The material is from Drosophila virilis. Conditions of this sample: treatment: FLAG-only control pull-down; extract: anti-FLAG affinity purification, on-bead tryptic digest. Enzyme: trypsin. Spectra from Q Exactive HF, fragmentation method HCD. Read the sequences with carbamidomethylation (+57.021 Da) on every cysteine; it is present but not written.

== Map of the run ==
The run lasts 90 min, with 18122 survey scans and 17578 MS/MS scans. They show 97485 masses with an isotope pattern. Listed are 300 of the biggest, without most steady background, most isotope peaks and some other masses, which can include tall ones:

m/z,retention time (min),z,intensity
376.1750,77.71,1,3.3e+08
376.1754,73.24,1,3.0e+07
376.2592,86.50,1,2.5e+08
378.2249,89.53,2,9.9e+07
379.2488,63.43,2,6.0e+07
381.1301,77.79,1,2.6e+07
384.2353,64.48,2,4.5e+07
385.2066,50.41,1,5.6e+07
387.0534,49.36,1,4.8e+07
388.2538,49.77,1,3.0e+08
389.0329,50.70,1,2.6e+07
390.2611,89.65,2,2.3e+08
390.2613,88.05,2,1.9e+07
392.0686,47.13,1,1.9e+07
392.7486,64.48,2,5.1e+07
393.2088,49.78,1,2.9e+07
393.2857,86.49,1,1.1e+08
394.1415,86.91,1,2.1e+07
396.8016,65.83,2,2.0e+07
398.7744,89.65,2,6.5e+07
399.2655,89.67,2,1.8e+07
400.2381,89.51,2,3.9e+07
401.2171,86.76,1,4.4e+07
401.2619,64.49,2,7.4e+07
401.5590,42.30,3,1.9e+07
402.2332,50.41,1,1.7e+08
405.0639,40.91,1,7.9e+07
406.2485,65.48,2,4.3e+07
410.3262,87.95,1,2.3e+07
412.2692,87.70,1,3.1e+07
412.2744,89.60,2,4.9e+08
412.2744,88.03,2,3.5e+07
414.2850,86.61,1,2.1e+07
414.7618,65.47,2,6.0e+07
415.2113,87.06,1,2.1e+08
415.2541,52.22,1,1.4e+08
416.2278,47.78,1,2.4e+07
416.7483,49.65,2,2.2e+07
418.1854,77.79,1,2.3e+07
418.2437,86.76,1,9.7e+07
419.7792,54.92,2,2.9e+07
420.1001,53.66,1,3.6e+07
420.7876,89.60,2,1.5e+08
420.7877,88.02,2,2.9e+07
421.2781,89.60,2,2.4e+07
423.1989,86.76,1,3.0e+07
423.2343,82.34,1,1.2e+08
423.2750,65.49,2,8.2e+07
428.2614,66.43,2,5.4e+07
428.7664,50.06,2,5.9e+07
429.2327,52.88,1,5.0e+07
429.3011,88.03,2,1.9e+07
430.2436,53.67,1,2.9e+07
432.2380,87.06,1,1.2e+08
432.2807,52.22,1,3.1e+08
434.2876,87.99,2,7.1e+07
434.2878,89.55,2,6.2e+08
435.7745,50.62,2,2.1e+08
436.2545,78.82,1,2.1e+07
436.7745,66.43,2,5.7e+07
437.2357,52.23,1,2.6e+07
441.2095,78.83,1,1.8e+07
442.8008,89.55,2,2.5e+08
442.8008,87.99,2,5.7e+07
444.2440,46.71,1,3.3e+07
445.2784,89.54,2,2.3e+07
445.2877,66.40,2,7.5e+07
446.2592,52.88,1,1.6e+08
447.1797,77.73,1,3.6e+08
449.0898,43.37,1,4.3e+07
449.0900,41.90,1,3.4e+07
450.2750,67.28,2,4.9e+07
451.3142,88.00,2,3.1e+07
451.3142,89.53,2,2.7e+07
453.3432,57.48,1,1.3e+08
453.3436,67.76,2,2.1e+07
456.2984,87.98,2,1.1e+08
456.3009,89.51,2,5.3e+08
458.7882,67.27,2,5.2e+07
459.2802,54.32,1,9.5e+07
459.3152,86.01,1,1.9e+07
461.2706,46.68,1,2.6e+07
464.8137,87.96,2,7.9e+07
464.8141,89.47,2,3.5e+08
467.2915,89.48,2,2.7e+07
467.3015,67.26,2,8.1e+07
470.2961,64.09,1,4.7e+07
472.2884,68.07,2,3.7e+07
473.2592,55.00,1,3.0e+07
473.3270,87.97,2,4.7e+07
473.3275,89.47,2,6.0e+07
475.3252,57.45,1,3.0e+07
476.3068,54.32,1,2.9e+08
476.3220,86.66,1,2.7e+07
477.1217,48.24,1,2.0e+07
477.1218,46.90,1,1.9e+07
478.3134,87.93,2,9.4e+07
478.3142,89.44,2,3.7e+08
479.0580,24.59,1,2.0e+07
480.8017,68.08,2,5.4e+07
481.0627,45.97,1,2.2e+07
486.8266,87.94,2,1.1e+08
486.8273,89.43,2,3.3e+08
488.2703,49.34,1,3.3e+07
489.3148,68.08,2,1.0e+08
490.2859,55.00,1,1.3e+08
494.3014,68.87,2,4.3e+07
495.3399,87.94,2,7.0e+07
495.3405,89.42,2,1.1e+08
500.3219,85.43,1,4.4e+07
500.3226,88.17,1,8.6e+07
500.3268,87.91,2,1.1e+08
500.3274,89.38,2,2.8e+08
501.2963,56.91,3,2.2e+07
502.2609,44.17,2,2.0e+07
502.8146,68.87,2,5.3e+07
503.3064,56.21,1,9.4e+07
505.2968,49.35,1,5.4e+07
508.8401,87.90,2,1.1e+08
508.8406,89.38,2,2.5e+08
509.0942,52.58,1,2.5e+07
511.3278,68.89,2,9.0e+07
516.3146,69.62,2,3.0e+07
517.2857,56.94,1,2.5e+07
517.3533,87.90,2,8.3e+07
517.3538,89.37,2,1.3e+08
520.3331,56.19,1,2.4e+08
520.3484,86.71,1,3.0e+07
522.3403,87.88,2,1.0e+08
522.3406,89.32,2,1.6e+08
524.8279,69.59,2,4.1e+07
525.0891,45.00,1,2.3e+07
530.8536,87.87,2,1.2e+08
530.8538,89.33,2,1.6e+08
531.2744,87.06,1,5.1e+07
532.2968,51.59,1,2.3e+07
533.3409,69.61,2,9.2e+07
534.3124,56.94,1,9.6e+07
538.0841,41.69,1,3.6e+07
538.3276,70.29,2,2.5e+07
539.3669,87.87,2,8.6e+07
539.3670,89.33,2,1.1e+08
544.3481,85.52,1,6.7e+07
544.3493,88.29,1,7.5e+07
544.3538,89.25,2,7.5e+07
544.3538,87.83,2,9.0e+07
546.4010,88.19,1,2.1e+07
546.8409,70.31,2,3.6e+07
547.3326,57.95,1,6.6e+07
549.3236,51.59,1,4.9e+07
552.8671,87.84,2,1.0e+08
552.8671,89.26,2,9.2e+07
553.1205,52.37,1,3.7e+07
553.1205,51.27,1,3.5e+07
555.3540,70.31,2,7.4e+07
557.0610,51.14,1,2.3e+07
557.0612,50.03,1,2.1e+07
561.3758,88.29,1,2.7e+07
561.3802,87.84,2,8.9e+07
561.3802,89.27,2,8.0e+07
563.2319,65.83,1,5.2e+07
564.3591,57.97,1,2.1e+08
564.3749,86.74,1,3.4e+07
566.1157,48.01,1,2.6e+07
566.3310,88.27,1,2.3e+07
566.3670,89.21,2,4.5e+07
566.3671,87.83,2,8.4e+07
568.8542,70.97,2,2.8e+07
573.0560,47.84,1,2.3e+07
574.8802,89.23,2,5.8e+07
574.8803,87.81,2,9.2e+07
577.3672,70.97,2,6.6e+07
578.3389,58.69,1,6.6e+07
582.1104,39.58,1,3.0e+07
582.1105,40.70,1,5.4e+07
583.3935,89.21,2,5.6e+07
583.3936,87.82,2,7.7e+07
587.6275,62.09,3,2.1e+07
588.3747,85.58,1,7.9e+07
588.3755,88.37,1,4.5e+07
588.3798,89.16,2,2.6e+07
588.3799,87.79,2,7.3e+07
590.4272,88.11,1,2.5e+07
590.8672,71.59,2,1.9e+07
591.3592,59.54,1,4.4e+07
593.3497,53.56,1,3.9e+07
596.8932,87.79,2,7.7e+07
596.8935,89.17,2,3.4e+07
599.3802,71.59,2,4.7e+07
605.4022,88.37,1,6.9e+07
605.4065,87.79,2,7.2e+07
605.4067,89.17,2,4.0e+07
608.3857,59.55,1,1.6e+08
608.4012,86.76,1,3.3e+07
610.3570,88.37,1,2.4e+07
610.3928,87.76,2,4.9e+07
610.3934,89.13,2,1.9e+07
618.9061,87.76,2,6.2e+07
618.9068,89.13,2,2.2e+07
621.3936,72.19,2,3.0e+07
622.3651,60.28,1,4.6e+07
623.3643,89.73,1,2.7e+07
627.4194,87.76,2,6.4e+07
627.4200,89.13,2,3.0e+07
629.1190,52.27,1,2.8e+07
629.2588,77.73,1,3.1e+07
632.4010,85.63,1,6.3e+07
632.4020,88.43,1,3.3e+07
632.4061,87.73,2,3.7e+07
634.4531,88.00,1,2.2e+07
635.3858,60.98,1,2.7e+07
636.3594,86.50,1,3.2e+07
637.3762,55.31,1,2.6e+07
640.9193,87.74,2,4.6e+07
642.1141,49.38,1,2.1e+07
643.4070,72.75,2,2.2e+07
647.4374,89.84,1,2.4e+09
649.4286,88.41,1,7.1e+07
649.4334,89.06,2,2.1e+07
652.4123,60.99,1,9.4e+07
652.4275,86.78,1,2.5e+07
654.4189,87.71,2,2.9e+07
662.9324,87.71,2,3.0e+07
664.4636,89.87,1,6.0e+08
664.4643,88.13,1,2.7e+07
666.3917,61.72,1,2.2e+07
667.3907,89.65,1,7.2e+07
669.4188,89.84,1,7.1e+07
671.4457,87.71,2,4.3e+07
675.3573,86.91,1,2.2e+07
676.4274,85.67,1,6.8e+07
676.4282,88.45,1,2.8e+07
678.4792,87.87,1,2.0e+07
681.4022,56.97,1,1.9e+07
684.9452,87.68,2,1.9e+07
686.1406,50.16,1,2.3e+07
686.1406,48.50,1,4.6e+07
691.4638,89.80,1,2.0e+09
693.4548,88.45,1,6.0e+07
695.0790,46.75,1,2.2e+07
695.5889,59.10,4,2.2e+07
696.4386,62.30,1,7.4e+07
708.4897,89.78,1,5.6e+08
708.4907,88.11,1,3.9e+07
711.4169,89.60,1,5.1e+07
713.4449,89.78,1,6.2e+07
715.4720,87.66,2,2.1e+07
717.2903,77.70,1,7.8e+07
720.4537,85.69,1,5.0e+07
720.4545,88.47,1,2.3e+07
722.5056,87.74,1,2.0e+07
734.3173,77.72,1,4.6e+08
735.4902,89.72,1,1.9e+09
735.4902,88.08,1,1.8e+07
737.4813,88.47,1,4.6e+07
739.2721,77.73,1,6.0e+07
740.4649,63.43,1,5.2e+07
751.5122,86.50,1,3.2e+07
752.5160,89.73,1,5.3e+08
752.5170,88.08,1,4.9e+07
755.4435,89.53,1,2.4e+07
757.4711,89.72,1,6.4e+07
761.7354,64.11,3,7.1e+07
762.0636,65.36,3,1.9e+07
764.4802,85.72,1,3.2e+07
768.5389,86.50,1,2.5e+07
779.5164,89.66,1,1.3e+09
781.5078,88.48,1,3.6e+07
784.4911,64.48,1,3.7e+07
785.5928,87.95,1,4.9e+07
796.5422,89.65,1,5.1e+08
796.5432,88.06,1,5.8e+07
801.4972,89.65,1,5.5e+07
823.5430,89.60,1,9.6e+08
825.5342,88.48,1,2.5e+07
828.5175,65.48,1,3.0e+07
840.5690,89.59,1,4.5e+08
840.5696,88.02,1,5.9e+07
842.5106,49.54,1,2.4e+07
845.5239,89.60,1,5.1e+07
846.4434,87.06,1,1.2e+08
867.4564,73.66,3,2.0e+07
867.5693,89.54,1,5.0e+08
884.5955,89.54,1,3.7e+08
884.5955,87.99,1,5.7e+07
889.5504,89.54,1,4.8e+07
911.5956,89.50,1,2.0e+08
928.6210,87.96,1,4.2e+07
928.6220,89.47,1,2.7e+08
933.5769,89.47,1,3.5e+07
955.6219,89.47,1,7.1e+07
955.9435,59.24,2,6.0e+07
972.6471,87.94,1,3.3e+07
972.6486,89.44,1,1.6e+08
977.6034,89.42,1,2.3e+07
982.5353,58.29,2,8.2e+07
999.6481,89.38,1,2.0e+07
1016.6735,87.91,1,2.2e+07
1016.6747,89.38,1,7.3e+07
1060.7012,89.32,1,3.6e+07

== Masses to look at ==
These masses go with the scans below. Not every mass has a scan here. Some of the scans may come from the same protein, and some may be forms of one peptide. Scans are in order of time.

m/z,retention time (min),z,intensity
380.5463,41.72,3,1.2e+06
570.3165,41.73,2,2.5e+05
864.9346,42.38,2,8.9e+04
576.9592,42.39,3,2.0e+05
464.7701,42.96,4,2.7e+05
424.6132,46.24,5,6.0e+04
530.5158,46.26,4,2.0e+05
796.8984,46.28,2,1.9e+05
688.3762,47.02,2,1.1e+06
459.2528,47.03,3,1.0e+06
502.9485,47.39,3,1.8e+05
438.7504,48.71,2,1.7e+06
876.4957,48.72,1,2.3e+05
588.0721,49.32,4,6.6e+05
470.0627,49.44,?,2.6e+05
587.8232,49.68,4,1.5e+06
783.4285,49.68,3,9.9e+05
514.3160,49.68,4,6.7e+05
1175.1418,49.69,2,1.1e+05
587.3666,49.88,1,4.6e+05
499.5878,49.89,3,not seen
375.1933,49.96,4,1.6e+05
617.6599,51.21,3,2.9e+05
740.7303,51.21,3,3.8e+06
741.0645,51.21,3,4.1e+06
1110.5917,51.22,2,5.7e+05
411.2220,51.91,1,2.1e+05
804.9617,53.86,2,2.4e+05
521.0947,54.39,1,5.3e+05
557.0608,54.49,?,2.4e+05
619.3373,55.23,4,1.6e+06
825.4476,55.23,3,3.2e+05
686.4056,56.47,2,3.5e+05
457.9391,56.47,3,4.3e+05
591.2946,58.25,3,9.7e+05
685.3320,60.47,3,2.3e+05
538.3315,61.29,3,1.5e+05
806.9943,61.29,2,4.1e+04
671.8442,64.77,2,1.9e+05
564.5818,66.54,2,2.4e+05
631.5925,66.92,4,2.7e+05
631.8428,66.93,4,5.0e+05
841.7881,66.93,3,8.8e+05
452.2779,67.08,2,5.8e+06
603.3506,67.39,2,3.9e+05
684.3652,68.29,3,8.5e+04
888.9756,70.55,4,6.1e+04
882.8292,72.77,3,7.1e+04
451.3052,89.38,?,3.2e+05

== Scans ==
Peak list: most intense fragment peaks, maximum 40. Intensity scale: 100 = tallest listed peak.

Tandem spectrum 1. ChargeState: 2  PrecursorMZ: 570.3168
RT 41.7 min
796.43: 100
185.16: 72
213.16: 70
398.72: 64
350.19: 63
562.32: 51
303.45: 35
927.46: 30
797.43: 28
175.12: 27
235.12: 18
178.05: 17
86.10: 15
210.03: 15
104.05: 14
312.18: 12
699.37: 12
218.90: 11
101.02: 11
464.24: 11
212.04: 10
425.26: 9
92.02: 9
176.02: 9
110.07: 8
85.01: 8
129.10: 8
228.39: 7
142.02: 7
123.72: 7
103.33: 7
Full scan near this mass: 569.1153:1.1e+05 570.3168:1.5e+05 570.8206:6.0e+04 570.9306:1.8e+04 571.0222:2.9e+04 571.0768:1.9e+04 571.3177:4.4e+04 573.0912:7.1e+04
Top candidate: LVMPHHLHR
Confidence: near certain
Could also be: -
Ion assignments:
- y1 +R, 175.12
- y2 +H, 312.18
- y3 +L, 425.26
- y4 +H, 562.32
- y5 +H, 699.37
- y5^2, 350.19
- y6 +P, 796.43
- y6^2, 398.72
- y7 +M, 927.46
- y7^2, 464.24
- b2 +LV, 213.16
- a2, 185.16
- int(PH), 235.12
- immonium L/I, 86.10
- immonium M, 104.05
- immonium H, 110.07

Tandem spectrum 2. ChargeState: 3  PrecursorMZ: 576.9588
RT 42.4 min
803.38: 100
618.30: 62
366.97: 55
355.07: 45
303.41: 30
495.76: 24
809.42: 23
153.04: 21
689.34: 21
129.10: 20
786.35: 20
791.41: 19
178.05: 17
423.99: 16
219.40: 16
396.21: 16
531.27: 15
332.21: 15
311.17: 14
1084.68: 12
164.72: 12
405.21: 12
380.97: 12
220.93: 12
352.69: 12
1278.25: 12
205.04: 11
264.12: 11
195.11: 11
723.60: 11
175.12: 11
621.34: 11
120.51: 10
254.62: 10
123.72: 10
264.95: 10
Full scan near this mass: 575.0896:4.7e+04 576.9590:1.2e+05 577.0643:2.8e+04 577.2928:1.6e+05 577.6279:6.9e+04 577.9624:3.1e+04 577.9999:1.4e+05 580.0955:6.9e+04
Top candidate: HVLSTTTSVNASNNQR
Confidence: very likely
Could also be: -
Ion assignments:
- y1 +R, 175.12
- y4 +NNQ, 531.27
- y5 +S, 618.30
- y6 +A, 689.34
- y7 +N, 803.38
- y7-NH3, 786.35
- b3-H2O, 332.21
- b6-H2O, 621.34
- b6-H2O^2, 311.17
- b8-H2O, 809.42
- b8-H2O^2, 405.21

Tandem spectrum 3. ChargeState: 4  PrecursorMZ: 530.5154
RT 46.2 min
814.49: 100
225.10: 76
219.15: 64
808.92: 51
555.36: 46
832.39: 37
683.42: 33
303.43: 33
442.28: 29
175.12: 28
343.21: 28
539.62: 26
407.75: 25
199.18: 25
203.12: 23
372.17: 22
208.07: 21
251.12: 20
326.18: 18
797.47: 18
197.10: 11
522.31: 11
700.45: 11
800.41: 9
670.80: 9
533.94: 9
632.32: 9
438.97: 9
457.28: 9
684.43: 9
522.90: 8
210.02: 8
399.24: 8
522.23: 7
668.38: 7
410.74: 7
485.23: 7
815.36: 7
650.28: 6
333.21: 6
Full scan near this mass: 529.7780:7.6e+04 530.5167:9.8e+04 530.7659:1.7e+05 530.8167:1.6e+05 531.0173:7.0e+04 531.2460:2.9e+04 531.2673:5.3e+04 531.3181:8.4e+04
Top candidate: SHFMPYERNHHQLVPAR
Confidence: near certain
Could also be: -
Ion assignments:
- y1 +R, 175.12
- y3 +PA, 343.21
- y4 +V, 442.28
- y5 +L, 555.36
- y6 +Q, 683.42
- y7^2 +H, 410.74
- y13^2, 808.92
- y13^3, 539.62
- y15^3 +FM, 632.32
- b2 +SH, 225.10
- b3 +F, 372.17
- b10^2, 650.28
- y3-NH3, 326.18
- y13-NH3^2, 800.41
- a2, 197.10

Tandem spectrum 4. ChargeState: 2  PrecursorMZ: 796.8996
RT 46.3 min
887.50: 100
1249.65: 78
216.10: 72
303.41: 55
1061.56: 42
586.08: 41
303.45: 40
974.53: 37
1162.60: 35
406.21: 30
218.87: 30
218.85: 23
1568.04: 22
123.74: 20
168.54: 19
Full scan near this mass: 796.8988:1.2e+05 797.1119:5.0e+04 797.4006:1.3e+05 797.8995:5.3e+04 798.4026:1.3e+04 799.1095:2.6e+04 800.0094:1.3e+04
Top candidate: TNQSTSSPTVAIGSSR
Confidence: very likely
Could also be: -
Ion assignments:
- y4, 406.21
- y9, 887.50
- y10 +S, 974.53
- y11 +S, 1061.56
- y12 +T, 1162.60
- y13 +S, 1249.65
- b2 +TN, 216.10

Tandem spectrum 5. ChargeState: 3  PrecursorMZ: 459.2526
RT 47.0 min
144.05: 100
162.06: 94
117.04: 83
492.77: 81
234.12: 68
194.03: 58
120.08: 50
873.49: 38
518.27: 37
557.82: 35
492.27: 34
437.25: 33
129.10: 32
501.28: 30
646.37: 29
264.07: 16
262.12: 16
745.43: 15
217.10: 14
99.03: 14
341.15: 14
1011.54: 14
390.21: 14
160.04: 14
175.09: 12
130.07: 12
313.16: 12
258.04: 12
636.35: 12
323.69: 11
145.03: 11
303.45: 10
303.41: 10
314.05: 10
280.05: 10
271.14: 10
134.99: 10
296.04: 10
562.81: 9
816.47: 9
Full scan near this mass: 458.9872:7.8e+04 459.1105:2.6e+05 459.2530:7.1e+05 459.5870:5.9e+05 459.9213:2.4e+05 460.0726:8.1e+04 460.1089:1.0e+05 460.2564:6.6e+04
Top candidate: NFIQGAVKQNTR
Confidence: near certain
Could also be: -
Ion assignments:
- y3 +NTR, 390.21
- y4 +Q, 518.27
- y5 +K, 646.37
- y5^2, 323.69
- y6 +V, 745.43
- y7 +A, 816.47
- y8 +G, 873.49
- y8^2, 437.25
- y9^2 +Q, 501.28
- y10^2 +I, 557.82
- b2 +NF, 262.12
- y9-H2O^2, 492.27
- y9-NH3^2, 492.77
- a2, 234.12
- immonium F, 120.08

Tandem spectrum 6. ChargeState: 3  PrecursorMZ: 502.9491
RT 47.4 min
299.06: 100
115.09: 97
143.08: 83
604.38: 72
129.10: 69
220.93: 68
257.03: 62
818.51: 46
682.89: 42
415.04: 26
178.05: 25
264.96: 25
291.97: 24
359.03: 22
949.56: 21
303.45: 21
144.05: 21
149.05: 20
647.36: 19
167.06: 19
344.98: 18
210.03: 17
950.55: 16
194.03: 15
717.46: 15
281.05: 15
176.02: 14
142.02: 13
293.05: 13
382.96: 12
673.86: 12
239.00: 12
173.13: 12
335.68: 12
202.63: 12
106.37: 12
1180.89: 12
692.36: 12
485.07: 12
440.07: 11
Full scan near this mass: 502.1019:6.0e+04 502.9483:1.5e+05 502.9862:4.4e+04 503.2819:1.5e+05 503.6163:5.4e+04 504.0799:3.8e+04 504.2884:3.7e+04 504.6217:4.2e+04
Top candidate: AAATDKMTLTSLRK
Confidence: very likely
Could also be: -
Ion assignments:
- y5, 604.38
- y6 +L, 717.46
- y7 +T, 818.51
- y8 +M, 949.56
- y11^2 +TDK, 647.36
- y12^2 +A, 682.89
- b2 +AA, 143.08
- y1-H2O, 129.10
- a2, 115.09

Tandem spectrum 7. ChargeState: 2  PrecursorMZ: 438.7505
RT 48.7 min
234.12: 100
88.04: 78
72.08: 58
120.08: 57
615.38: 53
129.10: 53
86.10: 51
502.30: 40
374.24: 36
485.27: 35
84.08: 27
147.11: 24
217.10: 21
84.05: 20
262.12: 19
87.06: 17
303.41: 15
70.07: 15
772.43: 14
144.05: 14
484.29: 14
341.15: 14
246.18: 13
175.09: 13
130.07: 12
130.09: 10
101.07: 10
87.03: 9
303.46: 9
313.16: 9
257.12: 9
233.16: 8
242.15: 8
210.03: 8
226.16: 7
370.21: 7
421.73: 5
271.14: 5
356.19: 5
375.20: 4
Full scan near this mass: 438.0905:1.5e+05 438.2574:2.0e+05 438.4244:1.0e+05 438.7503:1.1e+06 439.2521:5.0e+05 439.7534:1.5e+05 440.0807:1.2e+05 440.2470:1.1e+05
Compared with scan 5, this peptide measures about 499.25 Da lighter. Shared peaks include scan 5's b2. Moved by the same mass: scan 5's y5 to 147.11 (y1 here), y6 to 246.18 (y2 here), y8 to 374.24 (y4 here).
Top candidate: NFIQGAVK
Confidence: very likely
Could also be: -
Ion assignments:
- y1 +K, 147.11
- y2 +V, 246.18
- y4 +GA, 374.24
- y5 +Q, 502.30
- y6 +I, 615.38
- b2 +NF, 262.12
- b3 +I, 375.20
- y1-H2O, 129.10
- y1-NH3, 130.09
- y5-NH3, 485.27
- a1, 87.06
- a2, 234.12
- int(IQ), 242.15
- int(QGA), 257.12
- int(QGAV), 356.19
- int(IQGA), 370.21
- immonium V, 72.08
- immonium Q-NH3, 84.05
- immonium K-NH3, 84.08
- immonium L/I, 86.10
- immonium Q, 101.07
- immonium F, 120.08

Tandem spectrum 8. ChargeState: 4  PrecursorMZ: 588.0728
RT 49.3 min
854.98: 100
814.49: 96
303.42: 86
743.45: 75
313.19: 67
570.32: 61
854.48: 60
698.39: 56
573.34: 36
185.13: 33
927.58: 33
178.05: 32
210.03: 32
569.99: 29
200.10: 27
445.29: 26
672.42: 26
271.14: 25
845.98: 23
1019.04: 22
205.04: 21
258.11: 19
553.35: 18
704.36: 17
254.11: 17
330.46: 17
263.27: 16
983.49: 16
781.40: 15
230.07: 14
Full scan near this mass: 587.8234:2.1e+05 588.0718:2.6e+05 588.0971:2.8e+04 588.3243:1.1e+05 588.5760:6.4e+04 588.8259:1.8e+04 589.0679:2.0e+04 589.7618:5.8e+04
Top candidate: LAQAAADPSKPDQQLAAVQAARK selected as M+1
Confidence: very likely
Could also be: -
Ion assignments:
- y4, 445.29
- y5 +Q, 573.34
- y6 +V, 672.42
- y7 +A, 743.45
- y8 +A, 814.49
- y9 +L, 927.58
- y13^2, 698.39
- y16^2 +PSK, 854.48
- y16^3, 569.99
- b2 +LA, 185.13
- b3 +Q, 313.19
- y16-NH3^2, 845.98
- int(AQ), 200.10
- int(AAD), 258.11
- int(AQA), 271.14
- y16^3+i, 570.32
- y16^2+i, 854.98

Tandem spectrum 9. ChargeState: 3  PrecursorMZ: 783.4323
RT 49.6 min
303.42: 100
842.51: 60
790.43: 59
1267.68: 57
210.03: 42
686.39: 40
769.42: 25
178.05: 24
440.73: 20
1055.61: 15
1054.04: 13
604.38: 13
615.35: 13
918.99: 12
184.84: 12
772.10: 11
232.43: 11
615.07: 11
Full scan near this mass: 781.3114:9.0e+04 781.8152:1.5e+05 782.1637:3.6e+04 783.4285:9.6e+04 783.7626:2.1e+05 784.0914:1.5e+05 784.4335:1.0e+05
Top candidate: KLAQAAADPSKPDQQLAAVQAAR
Confidence: very likely
Could also be: -
Ion assignments:
- y6, 615.35
- y7 +A, 686.39
- y10 +QQL, 1055.61
- y12 +PD, 1267.68
- y15^2 +PSK, 790.43
- y18^2 +AAD, 918.99
- y21^2 +AQA, 1054.04
- b8, 769.42

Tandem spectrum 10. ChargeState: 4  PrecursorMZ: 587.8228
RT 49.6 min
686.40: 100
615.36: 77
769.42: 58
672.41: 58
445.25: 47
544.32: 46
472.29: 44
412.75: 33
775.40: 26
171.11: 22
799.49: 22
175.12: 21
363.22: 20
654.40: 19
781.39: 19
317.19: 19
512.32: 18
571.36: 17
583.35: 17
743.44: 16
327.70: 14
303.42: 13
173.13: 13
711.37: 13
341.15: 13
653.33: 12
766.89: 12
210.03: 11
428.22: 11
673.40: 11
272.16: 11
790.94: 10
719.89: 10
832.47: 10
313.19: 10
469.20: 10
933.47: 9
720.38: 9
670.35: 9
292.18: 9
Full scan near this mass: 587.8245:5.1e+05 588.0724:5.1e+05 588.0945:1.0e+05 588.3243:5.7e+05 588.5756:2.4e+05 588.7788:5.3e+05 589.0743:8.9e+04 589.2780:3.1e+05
Same neutral mass as scan 9, at another charge and at about the same time. The peaks in common include scan 9's b8, y6 and y7.
Top candidate: KLAQAAADPSKPDQQLAAVQAAR
Confidence: near certain
Could also be: -
Ion assignments:
- y1 +R, 175.12
- y3 +AA, 317.19
- y4 +Q, 445.25
- y5 +V, 544.32
- y6 +A, 615.36
- y7 +A, 686.40
- y8 +L, 799.49
- b5, 512.32
- b6 +A, 583.35
- b6^2, 292.18
- b7 +A, 654.40
- b7^2, 327.70
- b8 +D, 769.42
- b14^2, 711.37
- b15^2 +Q, 775.40
- y4-NH3, 428.22
- b15-NH3^2, 766.89
- int(AV), 171.11
- int(LAQ), 313.19
- int(PDQ), 341.15
- int(PDQQ), 469.20
- int(PSKPDQ), 653.33

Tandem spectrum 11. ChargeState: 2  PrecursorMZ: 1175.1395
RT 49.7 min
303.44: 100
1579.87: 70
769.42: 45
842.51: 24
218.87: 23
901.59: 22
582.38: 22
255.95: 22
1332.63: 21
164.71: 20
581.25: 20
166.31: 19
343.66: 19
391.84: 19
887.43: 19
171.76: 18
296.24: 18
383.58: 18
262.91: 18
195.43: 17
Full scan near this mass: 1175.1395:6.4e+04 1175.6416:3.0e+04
Top candidate: KLAQAAADPSKPDQQLAAVQAAR selected as M+1
Confidence: toss-up
Could also be: -
Ion assignments:
- y15, 1579.87
- b8, 769.42

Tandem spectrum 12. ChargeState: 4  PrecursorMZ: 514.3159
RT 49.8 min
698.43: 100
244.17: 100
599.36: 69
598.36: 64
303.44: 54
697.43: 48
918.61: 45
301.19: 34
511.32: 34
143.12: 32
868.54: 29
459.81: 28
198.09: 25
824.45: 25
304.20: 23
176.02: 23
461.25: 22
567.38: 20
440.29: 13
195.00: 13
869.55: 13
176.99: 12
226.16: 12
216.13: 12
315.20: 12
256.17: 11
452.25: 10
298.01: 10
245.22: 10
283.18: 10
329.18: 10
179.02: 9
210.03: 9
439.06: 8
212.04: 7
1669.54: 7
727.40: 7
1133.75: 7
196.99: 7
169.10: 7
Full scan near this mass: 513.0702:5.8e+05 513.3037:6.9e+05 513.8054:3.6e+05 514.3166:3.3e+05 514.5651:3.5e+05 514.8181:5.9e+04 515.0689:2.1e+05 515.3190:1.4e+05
Top candidate: SKPAKKPLVLAPPESPVAPK
Confidence: very likely
Could also be: -
Ion assignments:
- y2 +PK, 244.17
- y3 +A, 315.20
- y5 +PV, 511.32
- y5^2, 256.17
- y6 +S, 598.36
- y7 +E, 727.40
- y8 +P, 824.45
- y9^2 +P, 461.25
- b2 +SK, 216.13
- b11, 1133.75
- b11^2, 567.38
- y2-H2O, 226.16
- y9-H2O^2, 452.25

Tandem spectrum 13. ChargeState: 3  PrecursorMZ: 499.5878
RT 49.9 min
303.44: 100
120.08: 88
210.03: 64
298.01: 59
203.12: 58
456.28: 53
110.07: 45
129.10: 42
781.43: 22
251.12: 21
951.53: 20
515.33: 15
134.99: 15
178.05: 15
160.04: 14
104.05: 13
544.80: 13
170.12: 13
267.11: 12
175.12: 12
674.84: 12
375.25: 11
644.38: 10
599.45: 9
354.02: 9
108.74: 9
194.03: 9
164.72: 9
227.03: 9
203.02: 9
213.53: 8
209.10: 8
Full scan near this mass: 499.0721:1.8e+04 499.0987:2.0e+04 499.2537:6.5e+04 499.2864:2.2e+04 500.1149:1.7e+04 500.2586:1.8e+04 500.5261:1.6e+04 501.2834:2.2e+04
Top candidate: FMEHAVHENILR selected as M+1
Confidence: near certain
Could also be: -
Ion assignments:
- y1 +R, 175.12
- y4 +NIL, 515.33
- y5 +E, 644.38
- y6 +H, 781.43
- y8 +AV, 951.53
- y9^2 +H, 544.80
- y11^2 +ME, 674.84
- a2, 251.12
- immonium M, 104.05
- immonium H, 110.07
- immonium F, 120.08

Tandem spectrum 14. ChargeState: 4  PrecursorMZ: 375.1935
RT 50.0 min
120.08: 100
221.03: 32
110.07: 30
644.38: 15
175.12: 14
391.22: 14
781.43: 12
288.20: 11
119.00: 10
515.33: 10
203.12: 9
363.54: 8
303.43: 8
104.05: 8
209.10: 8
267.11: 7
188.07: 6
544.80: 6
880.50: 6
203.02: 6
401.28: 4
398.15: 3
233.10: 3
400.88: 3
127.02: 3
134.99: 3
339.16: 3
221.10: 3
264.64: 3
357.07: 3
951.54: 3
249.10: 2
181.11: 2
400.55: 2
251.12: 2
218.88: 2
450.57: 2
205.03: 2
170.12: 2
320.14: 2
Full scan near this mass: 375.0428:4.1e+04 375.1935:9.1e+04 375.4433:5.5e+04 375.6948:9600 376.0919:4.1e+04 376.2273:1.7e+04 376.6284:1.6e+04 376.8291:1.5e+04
Top candidate: FMEHAVHENILR selected as M+2
Confidence: near certain
Could also be: -
Ion assignments:
- y1 +R, 175.12
- y2 +L, 288.20
- y3 +I, 401.28
- y4 +N, 515.33
- y5 +E, 644.38
- y6 +H, 781.43
- y6^2, 391.22
- y7 +V, 880.50
- y8 +A, 951.54
- y9^2 +H, 544.80
- y9^3, 363.54
- a2, 251.12
- int(HA-CO), 181.11
- int(HA), 209.10
- int(EH-H2O), 249.10
- int(EH), 267.11
- int(MEH), 398.15
- immonium M, 104.05
- immonium H, 110.07
- immonium F, 120.08

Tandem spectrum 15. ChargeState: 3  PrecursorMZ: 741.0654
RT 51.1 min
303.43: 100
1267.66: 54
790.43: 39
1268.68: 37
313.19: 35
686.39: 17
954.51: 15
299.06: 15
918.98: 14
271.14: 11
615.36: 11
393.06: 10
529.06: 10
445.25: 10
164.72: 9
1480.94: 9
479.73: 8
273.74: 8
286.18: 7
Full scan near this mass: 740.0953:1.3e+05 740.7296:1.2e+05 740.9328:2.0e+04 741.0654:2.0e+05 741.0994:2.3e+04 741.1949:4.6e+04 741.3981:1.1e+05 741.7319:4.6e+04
Top candidate: LAQAAADPSKPDQQLAAVQAAR selected as M+1
Confidence: very likely
Could also be: -
Ion assignments:
- y4, 445.25
- y6 +AV, 615.36
- y7 +A, 686.39
- y12, 1267.66
- y15^2 +PSK, 790.43
- y18^2 +AAD, 918.98
- y19^2 +A, 954.51
- b3 +LAQ, 313.19

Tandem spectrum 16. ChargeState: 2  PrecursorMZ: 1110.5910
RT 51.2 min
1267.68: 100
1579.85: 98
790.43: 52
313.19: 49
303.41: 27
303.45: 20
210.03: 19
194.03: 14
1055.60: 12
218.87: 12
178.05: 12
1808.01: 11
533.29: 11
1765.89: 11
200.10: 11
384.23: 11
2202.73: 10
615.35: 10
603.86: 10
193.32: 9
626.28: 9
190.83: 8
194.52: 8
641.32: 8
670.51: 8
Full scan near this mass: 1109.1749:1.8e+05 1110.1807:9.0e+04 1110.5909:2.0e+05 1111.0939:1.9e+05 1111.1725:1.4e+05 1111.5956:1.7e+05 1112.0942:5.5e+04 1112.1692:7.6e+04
Against scan 10, the neutral mass is about 128.09 Da lighter. Recurring here: that scan's y6. Moved by the same mass: scan 10's b5 to 384.23 (b4 here), b8 to 641.32 (b7 here).
Top candidate: LAQAAADPSKPDQQLAAVQAAR
Confidence: very likely
Could also be: -
Ion assignments:
- y6, 615.35
- y10, 1055.60
- y12 +PD, 1267.68
- y15 +PSK, 1579.85
- y15^2, 790.43
- y17 +AD, 1765.89
- b3 +LAQ, 313.19
- b4 +A, 384.23
- b7 +AAD, 641.32
- int(AQ), 200.10

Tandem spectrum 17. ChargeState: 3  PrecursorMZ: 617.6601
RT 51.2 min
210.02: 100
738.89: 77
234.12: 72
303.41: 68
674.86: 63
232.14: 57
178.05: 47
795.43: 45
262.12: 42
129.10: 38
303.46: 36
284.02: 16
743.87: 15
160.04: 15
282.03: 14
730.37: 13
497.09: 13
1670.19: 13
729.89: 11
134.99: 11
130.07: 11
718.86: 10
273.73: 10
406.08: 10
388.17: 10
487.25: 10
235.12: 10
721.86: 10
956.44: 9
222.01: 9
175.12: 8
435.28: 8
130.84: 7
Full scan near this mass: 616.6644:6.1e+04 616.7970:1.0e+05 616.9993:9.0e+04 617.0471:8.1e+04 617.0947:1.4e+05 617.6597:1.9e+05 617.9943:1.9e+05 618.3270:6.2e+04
Relative to scan 5, the neutral mass is about 475.22 Da heavier. The peaks in common include scan 5's b2. Shifted by that mass, divided by the ion's charge: that scan's y8^2 to 674.86 (y12^2 here), y9^2 to 738.89 (y13^2 here), y10^2 to 795.43 (y14^2 here).
Top candidate: NFIQGAVKQNTRFDGR
Confidence: very likely
Could also be: -
Ion assignments:
- y1 +R, 175.12
- y2 +G, 232.14
- y12^2, 674.86
- y13^2 +Q, 738.89
- y14^2 +I, 795.43
- b2 +NF, 262.12
- y13-H2O^2, 729.89
- y13-NH3^2, 730.37
- a2, 234.12

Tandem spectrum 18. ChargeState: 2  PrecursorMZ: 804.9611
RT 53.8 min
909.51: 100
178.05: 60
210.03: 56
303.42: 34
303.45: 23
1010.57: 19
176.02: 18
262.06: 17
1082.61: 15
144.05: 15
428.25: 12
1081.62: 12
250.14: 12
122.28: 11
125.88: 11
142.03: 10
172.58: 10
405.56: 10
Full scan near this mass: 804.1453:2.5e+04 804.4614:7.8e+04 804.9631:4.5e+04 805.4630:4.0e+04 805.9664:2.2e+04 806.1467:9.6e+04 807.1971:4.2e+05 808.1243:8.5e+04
Top candidate: IAATAVATPPPTIAASR selected as M+1
Confidence: very likely
Could also be: -
Ion assignments:
- y9, 909.51
- y10 +T, 1010.57
- y11 +A, 1081.62
- b5, 428.25

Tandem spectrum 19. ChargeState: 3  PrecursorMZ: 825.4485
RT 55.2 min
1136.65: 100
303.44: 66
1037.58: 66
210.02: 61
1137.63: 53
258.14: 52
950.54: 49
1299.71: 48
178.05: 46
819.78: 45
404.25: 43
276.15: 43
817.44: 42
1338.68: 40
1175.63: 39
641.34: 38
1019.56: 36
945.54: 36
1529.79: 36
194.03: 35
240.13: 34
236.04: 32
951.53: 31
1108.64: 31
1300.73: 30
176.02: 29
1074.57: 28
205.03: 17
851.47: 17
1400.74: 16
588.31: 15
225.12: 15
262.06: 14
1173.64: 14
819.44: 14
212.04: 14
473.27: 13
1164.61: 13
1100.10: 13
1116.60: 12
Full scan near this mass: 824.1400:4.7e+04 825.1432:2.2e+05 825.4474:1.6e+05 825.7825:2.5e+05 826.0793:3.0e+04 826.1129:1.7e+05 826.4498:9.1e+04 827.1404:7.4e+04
Top candidate: [Acetyl]-SLGNARPLVSVYTEKNEAVKEK
Confidence: near certain
Could also be: -
Ion assignments:
- y2 +EK, 276.15
- y3 +K, 404.25
- y7, 817.44
- y8 +K, 945.54
- y8^2, 473.27
- y9 +E, 1074.57
- y10 +T, 1175.63
- y10^2, 588.31
- y11 +Y, 1338.68
- y20^2, 1116.60
- b6, 641.34
- b8 +PL, 851.47
- b9 +V, 950.54
- b10 +S, 1037.58
- b11 +V, 1136.65
- b12 +Y, 1299.71
- b13 +T, 1400.74
- b14 +E, 1529.79
- b20^2, 1100.10
- b21^2 +E, 1164.61
- y2-H2O, 258.14
- b2-H2O, 225.12
- b10-H2O, 1019.56
- a11, 1108.64
- precursor-H2O^3, 819.44
- precursor-NH3^3, 819.78

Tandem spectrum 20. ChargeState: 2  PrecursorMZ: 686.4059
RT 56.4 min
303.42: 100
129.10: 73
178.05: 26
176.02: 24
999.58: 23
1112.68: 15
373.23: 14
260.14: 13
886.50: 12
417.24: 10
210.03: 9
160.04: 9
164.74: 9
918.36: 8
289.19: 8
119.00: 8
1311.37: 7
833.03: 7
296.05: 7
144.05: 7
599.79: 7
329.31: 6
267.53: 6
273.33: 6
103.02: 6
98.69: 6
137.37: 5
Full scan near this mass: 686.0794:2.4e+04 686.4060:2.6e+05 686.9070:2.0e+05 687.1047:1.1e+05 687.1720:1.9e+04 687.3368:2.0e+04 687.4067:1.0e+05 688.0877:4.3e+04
Top candidate: MKILEVQLQAAK
Confidence: very likely
Could also be: -
Ion assignments:
- y3 +AAK, 289.19
- y4 +Q, 417.24
- y8, 886.50
- y9 +L, 999.58
- b2 +MK, 260.14
- b3 +I, 373.23
- y1-H2O, 129.10

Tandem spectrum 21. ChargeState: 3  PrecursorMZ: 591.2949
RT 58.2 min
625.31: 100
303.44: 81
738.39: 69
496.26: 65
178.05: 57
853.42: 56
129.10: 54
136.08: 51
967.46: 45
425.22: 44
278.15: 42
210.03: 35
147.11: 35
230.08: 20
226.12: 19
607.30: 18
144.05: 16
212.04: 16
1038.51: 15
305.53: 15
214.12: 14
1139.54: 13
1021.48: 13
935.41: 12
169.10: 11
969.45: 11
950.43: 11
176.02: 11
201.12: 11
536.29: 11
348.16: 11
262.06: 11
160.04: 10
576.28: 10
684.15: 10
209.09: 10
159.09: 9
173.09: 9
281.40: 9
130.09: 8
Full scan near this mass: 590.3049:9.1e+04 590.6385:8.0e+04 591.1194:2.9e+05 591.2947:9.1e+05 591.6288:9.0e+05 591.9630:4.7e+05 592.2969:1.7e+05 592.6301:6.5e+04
Top candidate: VNKQYTANDLEAFMK
Confidence: near certain
Could also be: -
Ion assignments:
- y1 +K, 147.11
- y2 +M, 278.15
- y3 +F, 425.22
- y4 +A, 496.26
- y5 +E, 625.31
- y6 +L, 738.39
- y7 +D, 853.42
- y8 +N, 967.46
- y9 +A, 1038.51
- y10 +T, 1139.54
- b2 +VN, 214.12
- y1-H2O, 129.10
- y1-NH3, 130.09
- y5-H2O, 607.30
- y8-NH3, 950.43
- y9-NH3, 1021.48
- int(TA), 173.09
- int(ND), 230.08
- int(EAF), 348.16
- immonium Y, 136.08

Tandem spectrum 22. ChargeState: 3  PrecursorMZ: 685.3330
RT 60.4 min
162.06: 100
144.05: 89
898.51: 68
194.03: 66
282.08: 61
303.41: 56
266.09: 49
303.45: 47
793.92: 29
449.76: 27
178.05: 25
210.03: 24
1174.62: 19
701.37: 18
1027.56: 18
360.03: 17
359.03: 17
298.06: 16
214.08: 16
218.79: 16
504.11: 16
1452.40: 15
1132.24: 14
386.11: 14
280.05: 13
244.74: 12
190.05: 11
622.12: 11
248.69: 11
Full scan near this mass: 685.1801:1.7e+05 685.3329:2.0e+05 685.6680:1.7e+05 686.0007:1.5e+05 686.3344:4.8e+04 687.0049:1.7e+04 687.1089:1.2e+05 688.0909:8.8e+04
Top candidate: [Acetyl]-M[Oxidation]FMNANLFEPGKSKPER
Confidence: likely
Could also be: [Acetyl]-MFM[Oxidation]NANLFEPGKSKPER (long shot)
The site of the modification is ambiguous.
Ion assignments (best match):
- y8, 898.51
- y8^2, 449.76
- y9 +E, 1027.56
- y10 +F, 1174.62
- y12^2 +NL, 701.37
- y14^2 +NA, 793.92
- b1 +[Acetyl]-M[Oxidation], 190.05
- a1, 162.06

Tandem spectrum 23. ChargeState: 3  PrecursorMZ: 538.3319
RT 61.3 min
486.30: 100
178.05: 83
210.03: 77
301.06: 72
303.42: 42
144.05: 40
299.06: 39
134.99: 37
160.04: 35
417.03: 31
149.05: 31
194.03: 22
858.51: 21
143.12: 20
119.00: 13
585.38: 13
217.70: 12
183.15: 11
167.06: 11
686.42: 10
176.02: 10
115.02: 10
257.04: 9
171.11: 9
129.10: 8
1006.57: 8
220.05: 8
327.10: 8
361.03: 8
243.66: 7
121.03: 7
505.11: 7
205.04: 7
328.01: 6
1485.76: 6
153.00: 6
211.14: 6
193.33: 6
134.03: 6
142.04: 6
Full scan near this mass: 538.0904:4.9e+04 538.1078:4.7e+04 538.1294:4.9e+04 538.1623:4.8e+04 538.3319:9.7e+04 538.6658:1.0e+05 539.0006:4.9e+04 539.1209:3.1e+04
Top candidate: VAPIKVFATTVPLTR
Confidence: very likely
Could also be: -
Ion assignments:
- y4, 486.30
- y4^2, 243.66
- y5 +V, 585.38
- y6 +T, 686.42
- y8 +AT, 858.51
- b2 +VA, 171.11
- a2, 143.12

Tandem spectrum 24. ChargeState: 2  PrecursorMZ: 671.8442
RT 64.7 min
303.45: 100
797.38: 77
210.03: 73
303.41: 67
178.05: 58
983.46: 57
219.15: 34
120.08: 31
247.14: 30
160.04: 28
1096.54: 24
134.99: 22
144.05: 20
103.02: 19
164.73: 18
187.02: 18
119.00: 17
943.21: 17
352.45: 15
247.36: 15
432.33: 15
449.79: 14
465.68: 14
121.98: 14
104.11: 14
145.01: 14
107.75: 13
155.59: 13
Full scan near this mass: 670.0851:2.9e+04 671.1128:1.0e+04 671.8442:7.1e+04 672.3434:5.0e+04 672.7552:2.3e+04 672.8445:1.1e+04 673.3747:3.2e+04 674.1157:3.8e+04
Top candidate: FVIWTESAFSR
Confidence: very likely
Could also be: -
Ion assignments:
- y7, 797.38
- y8 +W, 983.46
- y9 +I, 1096.54
- b2 +FV, 247.14
- a2, 219.15
- immonium F, 120.08

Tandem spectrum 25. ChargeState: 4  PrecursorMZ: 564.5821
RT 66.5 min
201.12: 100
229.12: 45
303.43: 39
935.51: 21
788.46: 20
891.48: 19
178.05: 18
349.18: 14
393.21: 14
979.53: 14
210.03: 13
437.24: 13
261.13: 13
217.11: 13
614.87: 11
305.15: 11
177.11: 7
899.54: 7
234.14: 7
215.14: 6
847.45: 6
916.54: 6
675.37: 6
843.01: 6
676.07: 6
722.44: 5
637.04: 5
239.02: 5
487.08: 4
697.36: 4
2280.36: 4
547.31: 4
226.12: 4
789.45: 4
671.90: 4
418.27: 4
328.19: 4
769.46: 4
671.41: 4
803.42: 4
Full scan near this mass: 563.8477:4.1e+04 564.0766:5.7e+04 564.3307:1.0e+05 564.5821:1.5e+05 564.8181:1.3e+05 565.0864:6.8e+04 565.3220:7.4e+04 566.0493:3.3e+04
Top candidate: DLVEINKTLALQKLQELASK selected as M+1
Confidence: near certain
Could also be: -
Ion assignments:
- y2 +SK, 234.14
- y4 +LA, 418.27
- y5 +E, 547.31
- y6 +Q, 675.37
- y7 +L, 788.46
- y8 +K, 916.54
- y11^2 +ALQ, 614.87
- y12^2 +L, 671.41
- y15^2 +NKT, 843.01
- y16^2 +I, 899.54
- y18^3 +VE, 676.07
- b2 +DL, 229.12
- b3 +V, 328.19
- a2, 201.12
- int(TL), 215.14

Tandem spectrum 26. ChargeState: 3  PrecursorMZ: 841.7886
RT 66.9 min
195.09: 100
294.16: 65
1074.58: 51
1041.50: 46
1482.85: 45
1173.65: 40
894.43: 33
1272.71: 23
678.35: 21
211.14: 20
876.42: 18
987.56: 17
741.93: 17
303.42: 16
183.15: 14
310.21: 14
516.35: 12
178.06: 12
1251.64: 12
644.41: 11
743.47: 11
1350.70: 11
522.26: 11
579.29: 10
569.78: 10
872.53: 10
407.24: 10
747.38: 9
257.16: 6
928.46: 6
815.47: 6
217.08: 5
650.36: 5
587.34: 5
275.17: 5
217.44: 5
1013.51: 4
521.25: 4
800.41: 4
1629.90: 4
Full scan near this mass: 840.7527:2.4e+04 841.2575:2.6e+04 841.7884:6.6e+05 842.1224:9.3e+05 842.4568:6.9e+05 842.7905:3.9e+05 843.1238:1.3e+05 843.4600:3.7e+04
Top candidate: GHVIDGVSEFPLVVSDEVQKLQK
Confidence: near certain
Could also be: -
Ion assignments:
- y2 +QK, 275.17
- y4 +KL, 516.35
- y5 +Q, 644.41
- y6 +V, 743.47
- y7 +E, 872.53
- y8 +D, 987.56
- y9 +S, 1074.58
- y10 +V, 1173.65
- y10^2, 587.34
- y11 +V, 1272.71
- y13 +PL, 1482.85
- y13^2, 741.93
- y14 +F, 1629.90
- y14^2, 815.47
- b2 +GH, 195.09
- b3 +V, 294.16
- b4 +I, 407.24
- b5 +D, 522.26
- b6 +G, 579.29
- b7 +V, 678.35
- b9 +SE, 894.43
- b10 +F, 1041.50
- b10^2, 521.25
- b11^2 +P, 569.78
- b12 +L, 1251.64
- b13 +V, 1350.70
- y2-H2O, 257.16
- b8-H2O, 747.38
- b9-H2O, 876.42
- a7, 650.36
- a10, 1013.51
- int(PL-CO), 183.15
- int(PL), 211.14
- int(SE), 217.08
- int(PLV), 310.21

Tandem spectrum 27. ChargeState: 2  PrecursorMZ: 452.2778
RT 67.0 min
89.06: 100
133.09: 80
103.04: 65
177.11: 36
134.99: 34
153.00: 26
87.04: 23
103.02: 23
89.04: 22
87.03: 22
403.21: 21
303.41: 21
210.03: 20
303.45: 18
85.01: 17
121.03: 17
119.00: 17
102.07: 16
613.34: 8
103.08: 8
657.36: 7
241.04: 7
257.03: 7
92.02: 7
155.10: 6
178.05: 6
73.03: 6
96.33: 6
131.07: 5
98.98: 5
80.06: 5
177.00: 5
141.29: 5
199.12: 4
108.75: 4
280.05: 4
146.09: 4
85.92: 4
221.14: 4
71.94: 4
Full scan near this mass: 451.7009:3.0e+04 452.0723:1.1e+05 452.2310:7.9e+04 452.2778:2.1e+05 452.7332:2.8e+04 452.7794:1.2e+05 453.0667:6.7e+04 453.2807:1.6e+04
Top candidate: no reliable match

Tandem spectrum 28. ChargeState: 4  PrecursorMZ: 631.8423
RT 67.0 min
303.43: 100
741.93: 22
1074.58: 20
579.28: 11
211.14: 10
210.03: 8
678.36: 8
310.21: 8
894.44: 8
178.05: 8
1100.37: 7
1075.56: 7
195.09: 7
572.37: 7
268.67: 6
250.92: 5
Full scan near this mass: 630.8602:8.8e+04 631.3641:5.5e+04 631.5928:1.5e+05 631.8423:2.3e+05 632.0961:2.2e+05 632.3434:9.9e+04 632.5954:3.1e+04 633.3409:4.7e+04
Top candidate: GHVIDGVSEFPLVVSDEVQKLQK selected as M+1
Confidence: very likely
Could also be: -
Ion assignments:
- y9, 1074.58
- y13^2, 741.93
- b2 +GH, 195.09
- b7, 678.36
- int(PLV), 310.21

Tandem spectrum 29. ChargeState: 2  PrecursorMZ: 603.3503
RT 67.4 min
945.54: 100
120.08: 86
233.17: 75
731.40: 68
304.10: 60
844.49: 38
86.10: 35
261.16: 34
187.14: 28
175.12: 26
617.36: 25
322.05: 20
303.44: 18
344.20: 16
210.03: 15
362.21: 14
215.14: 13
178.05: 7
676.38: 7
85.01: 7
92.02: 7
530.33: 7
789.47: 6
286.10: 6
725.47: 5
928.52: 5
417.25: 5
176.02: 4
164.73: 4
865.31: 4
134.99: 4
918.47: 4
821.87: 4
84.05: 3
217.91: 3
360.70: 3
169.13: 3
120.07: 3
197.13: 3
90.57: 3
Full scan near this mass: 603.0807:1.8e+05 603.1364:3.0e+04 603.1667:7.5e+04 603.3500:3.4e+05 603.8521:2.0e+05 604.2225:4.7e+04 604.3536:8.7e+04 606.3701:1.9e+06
Top candidate: FLTLNSLLER
Confidence: near certain
Could also be: -
Ion assignments:
- y1 +R, 175.12
- y3 +LE, 417.25
- y4 +L, 530.33
- y5 +S, 617.36
- y6 +N, 731.40
- y7 +L, 844.49
- y8 +T, 945.54
- b2 +FL, 261.16
- b3 +T, 362.21
- y8-NH3, 928.52
- b3-H2O, 344.20
- a2, 233.17
- int(LT-CO), 187.14
- int(LT-H2O), 197.13
- int(LT), 215.14
- immonium E-H2O, 84.05
- immonium L/I, 86.10
- immonium F, 120.08

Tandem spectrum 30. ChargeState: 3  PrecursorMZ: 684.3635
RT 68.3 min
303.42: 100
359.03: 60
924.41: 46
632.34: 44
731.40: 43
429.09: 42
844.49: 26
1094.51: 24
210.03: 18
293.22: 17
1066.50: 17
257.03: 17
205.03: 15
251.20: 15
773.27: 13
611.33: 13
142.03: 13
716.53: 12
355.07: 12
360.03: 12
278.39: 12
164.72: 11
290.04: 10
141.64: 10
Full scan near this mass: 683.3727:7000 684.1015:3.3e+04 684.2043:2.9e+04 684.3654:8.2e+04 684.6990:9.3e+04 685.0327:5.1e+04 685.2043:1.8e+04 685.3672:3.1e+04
Top candidate: HSLVGAEDDVALIVTDLQR
Confidence: very likely
Could also be: -
Ion assignments:
- y5, 632.34
- y6 +V, 731.40
- y7 +I, 844.49
- b9, 924.41
- b11 +VA, 1094.51

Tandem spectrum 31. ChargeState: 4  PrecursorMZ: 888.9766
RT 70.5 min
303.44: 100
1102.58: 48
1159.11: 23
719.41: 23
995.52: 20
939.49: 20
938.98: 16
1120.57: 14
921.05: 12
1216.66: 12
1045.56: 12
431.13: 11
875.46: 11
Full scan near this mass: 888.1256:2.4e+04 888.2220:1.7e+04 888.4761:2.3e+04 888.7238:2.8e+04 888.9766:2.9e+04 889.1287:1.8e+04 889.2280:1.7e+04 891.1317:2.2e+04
Top candidate: ALELDAERRQQPNQVAGLVDLLNESAPQLSFK selected as M+3
Confidence: toss-up
Could also be: -
Ion assignments:
- y6, 719.41
- y10, 1120.57
- b17^2, 938.98
- b18^2 +L, 995.52
- b20^2 +VD, 1102.58
- b21^2 +L, 1159.11

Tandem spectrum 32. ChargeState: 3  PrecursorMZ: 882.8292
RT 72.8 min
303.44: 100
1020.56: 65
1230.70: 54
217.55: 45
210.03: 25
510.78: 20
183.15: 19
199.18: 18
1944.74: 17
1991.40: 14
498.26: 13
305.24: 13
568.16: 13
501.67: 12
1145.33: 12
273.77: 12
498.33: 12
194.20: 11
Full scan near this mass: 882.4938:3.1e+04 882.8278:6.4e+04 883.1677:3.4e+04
Top candidate: LLLSALQLVDEGYPIPLQGELHAR selected as M+1
Confidence: toss-up
Could also be: -
Ion assignments:
- y9, 1020.56
- y9^2, 510.78
- y11 +PI, 1230.70
- b5, 498.33
- a2, 199.18

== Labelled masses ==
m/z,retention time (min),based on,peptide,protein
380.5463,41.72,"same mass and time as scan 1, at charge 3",LVMPHHLHR,SHSP domain-containing protein (B4LGS9)
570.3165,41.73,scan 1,LVMPHHLHR,SHSP domain-containing protein (B4LGS9)
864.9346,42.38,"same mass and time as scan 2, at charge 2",HVLSTTTSVNASNNQR,"Uncharacterized protein, isoform A (B4MCY7)"
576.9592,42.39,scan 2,HVLSTTTSVNASNNQR,"Uncharacterized protein, isoform A (B4MCY7)"
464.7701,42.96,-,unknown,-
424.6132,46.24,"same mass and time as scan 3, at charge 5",SHFMPYERNHHQLVPAR,SHSP domain-containing protein (B4LGS9)
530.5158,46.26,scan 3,SHFMPYERNHHQLVPAR,SHSP domain-containing protein (B4LGS9)
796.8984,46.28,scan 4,TNQSTSSPTVAIGSSR,"Uncharacterized protein, isoform A (B4MCY7)"
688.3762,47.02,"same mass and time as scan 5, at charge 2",NFIQGAVKQNTR,Exosome complex component RRP45 (B4LC44)
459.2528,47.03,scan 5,NFIQGAVKQNTR,Exosome complex component RRP45 (B4LC44)
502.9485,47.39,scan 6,AAATDKMTLTSLRK,Nuclear pore complex protein Nup98-Nup96 (B4M0E9)
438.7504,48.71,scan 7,NFIQGAVK,Exosome complex component RRP45 (B4LC44)
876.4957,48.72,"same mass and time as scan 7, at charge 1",NFIQGAVK,Exosome complex component RRP45 (B4LC44)
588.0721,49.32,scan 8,LAQAAADPSKPDQQLAAVQAARK selected as M+1,Importin subunit alpha (B4M4B9)
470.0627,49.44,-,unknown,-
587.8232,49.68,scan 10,KLAQAAADPSKPDQQLAAVQAAR,Importin subunit alpha (B4M4B9)
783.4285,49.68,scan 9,KLAQAAADPSKPDQQLAAVQAAR,Importin subunit alpha (B4M4B9)
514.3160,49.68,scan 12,SKPAKKPLVLAPPESPVAPK,Ribosomal L1 domain-containing protein CG13096 (B4M8W4)
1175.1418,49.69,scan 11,KLAQAAADPSKPDQQLAAVQAAR selected as M+1 (uncertain),"Importin subunit alpha (B4M4B9), if the peptide is right"
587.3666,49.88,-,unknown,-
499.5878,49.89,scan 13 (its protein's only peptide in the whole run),FMEHAVHENILR selected as M+1,BESS domain-containing protein (B4ME24) (rests on one peptide)
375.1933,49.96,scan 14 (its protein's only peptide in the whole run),FMEHAVHENILR selected as M+2,BESS domain-containing protein (B4ME24) (rests on one peptide)
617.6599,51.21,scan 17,NFIQGAVKQNTRFDGR,Exosome complex component RRP45 (B4LC44)
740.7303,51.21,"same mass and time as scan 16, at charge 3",LAQAAADPSKPDQQLAAVQAAR,Importin subunit alpha (B4M4B9)
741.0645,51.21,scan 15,LAQAAADPSKPDQQLAAVQAAR selected as M+1,Importin subunit alpha (B4M4B9)
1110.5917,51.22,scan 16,LAQAAADPSKPDQQLAAVQAAR,Importin subunit alpha (B4M4B9)
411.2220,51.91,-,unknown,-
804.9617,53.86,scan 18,IAATAVATPPPTIAASR selected as M+1,"Uncharacterized protein, isoform A (B4MCY7)"
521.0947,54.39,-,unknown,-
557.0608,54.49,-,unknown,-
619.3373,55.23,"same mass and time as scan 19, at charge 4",[Acetyl]-SLGNARPLVSVYTEKNEAVKEK,Large ribosomal subunit protein uL4 C-terminal domain-containing protein (B4M6G6)
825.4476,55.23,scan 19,[Acetyl]-SLGNARPLVSVYTEKNEAVKEK,Large ribosomal subunit protein uL4 C-terminal domain-containing protein (B4M6G6)
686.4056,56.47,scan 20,MKILEVQLQAAK,Regulatory protein zeste (A0A0Q9WDM7)
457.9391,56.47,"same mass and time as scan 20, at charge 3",MKILEVQLQAAK,Regulatory protein zeste (A0A0Q9WDM7)
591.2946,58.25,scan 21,VNKQYTANDLEAFMK,Regulatory protein zeste (A0A0Q9WDM7)
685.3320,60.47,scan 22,[Acetyl]-M[Oxidation]FMNANLFEPGKSKPER (site uncertain),Exosome complex component RRP45 (B4LC44)
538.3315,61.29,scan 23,VAPIKVFATTVPLTR,Nuclear pore complex protein Nup98-Nup96 (B4M0E9)
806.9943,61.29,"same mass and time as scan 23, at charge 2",VAPIKVFATTVPLTR,Nuclear pore complex protein Nup98-Nup96 (B4M0E9)
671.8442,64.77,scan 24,FVIWTESAFSR,Large ribosomal subunit protein uL4 C-terminal domain-containing protein (B4M6G6)
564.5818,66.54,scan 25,DLVEINKTLALQKLQELASK selected as M+1,Regulatory protein zeste (A0A0Q9WDM7)
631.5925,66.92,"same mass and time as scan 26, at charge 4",GHVIDGVSEFPLVVSDEVQKLQK,Large ribosomal subunit protein uL4 C-terminal domain-containing protein (B4M6G6)
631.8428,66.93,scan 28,GHVIDGVSEFPLVVSDEVQKLQK selected as M+1,Large ribosomal subunit protein uL4 C-terminal domain-containing protein (B4M6G6)
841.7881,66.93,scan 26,GHVIDGVSEFPLVVSDEVQKLQK,Large ribosomal subunit protein uL4 C-terminal domain-containing protein (B4M6G6)
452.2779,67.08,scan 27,"likely a PEG-type polymer or detergent, one of a series 44.026 Da apart in neutral mass",-
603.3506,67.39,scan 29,FLTLNSLLER,Exosome complex component RRP45 (B4LC44)
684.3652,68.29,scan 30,HSLVGAEDDVALIVTDLQR,Ribosomal L1 domain-containing protein CG13096 (B4M8W4)
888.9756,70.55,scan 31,ALELDAERRQQPNQVAGLVDLLNESAPQLSFK selected as M+3 (uncertain),"Exosome complex component RRP45 (B4LC44), if the peptide is right"
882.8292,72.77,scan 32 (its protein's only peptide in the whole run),LLLSALQLVDEGYPIPLQGELHAR selected as M+1 (uncertain),"Exonuclease domain-containing protein (B4LIB4), if the peptide is right (rests on one peptide)"
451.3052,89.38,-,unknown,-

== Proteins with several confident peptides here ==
- Scans 1 and 3: 2 peptides of SHSP domain-containing protein (Dvir\GJ13835, B4LGS9). These scans cover residues 43-51 and 54-70 of its 211 residues.
- Scans 2, 4 and 18: 3 peptides of Uncharacterized protein, isoform A (Dvir\GJ15239, B4MCY7). These scans cover residues 181-197, 551-566 and 710-725 of its 991 residues.
- Scans 5, 7, 17, 22 and 29: 5 peptides of Exosome complex component RRP45 (Dvir\GJ11305, B4LC44). These scans cover residues 1-33 and 105-114 of its 423 residues. Scan 31 may belong here too.
- Scans 6 and 23: 2 peptides of Nuclear pore complex protein Nup98-Nup96 (Dvir\GJ24642, B4M0E9). These scans cover residues 1060-1073 and 1268-1282 of its 1969 residues.
- Scans 8, 9, 10, 15 and 16: 3 peptides of Importin subunit alpha (Dvir\GJ10266, B4M4B9). These scans cover residues 69-92 of its 513 residues. Scan 11 may belong here too.
- Scans 12 and 30: 2 peptides of Ribosomal L1 domain-containing protein CG13096 (Dvir\GJ18198, B4M8W4). These scans cover residues 75-94 and 288-306 of its 573 residues.
- Scans 19, 24, 26 and 28: 3 peptides of Large ribosomal subunit protein uL4 C-terminal domain-containing protein (Dvir\GJ10395, B4M6G6). These scans cover residues 2-23, 144-166 and 252-262 of its 401 residues.
- Scans 20, 21 and 25: 3 peptides of Regulatory protein zeste (Dvir\GJ22350, A0A0Q9WDM7). These scans cover residues 6-20, 454-465 and 469-488 of its 492 residues.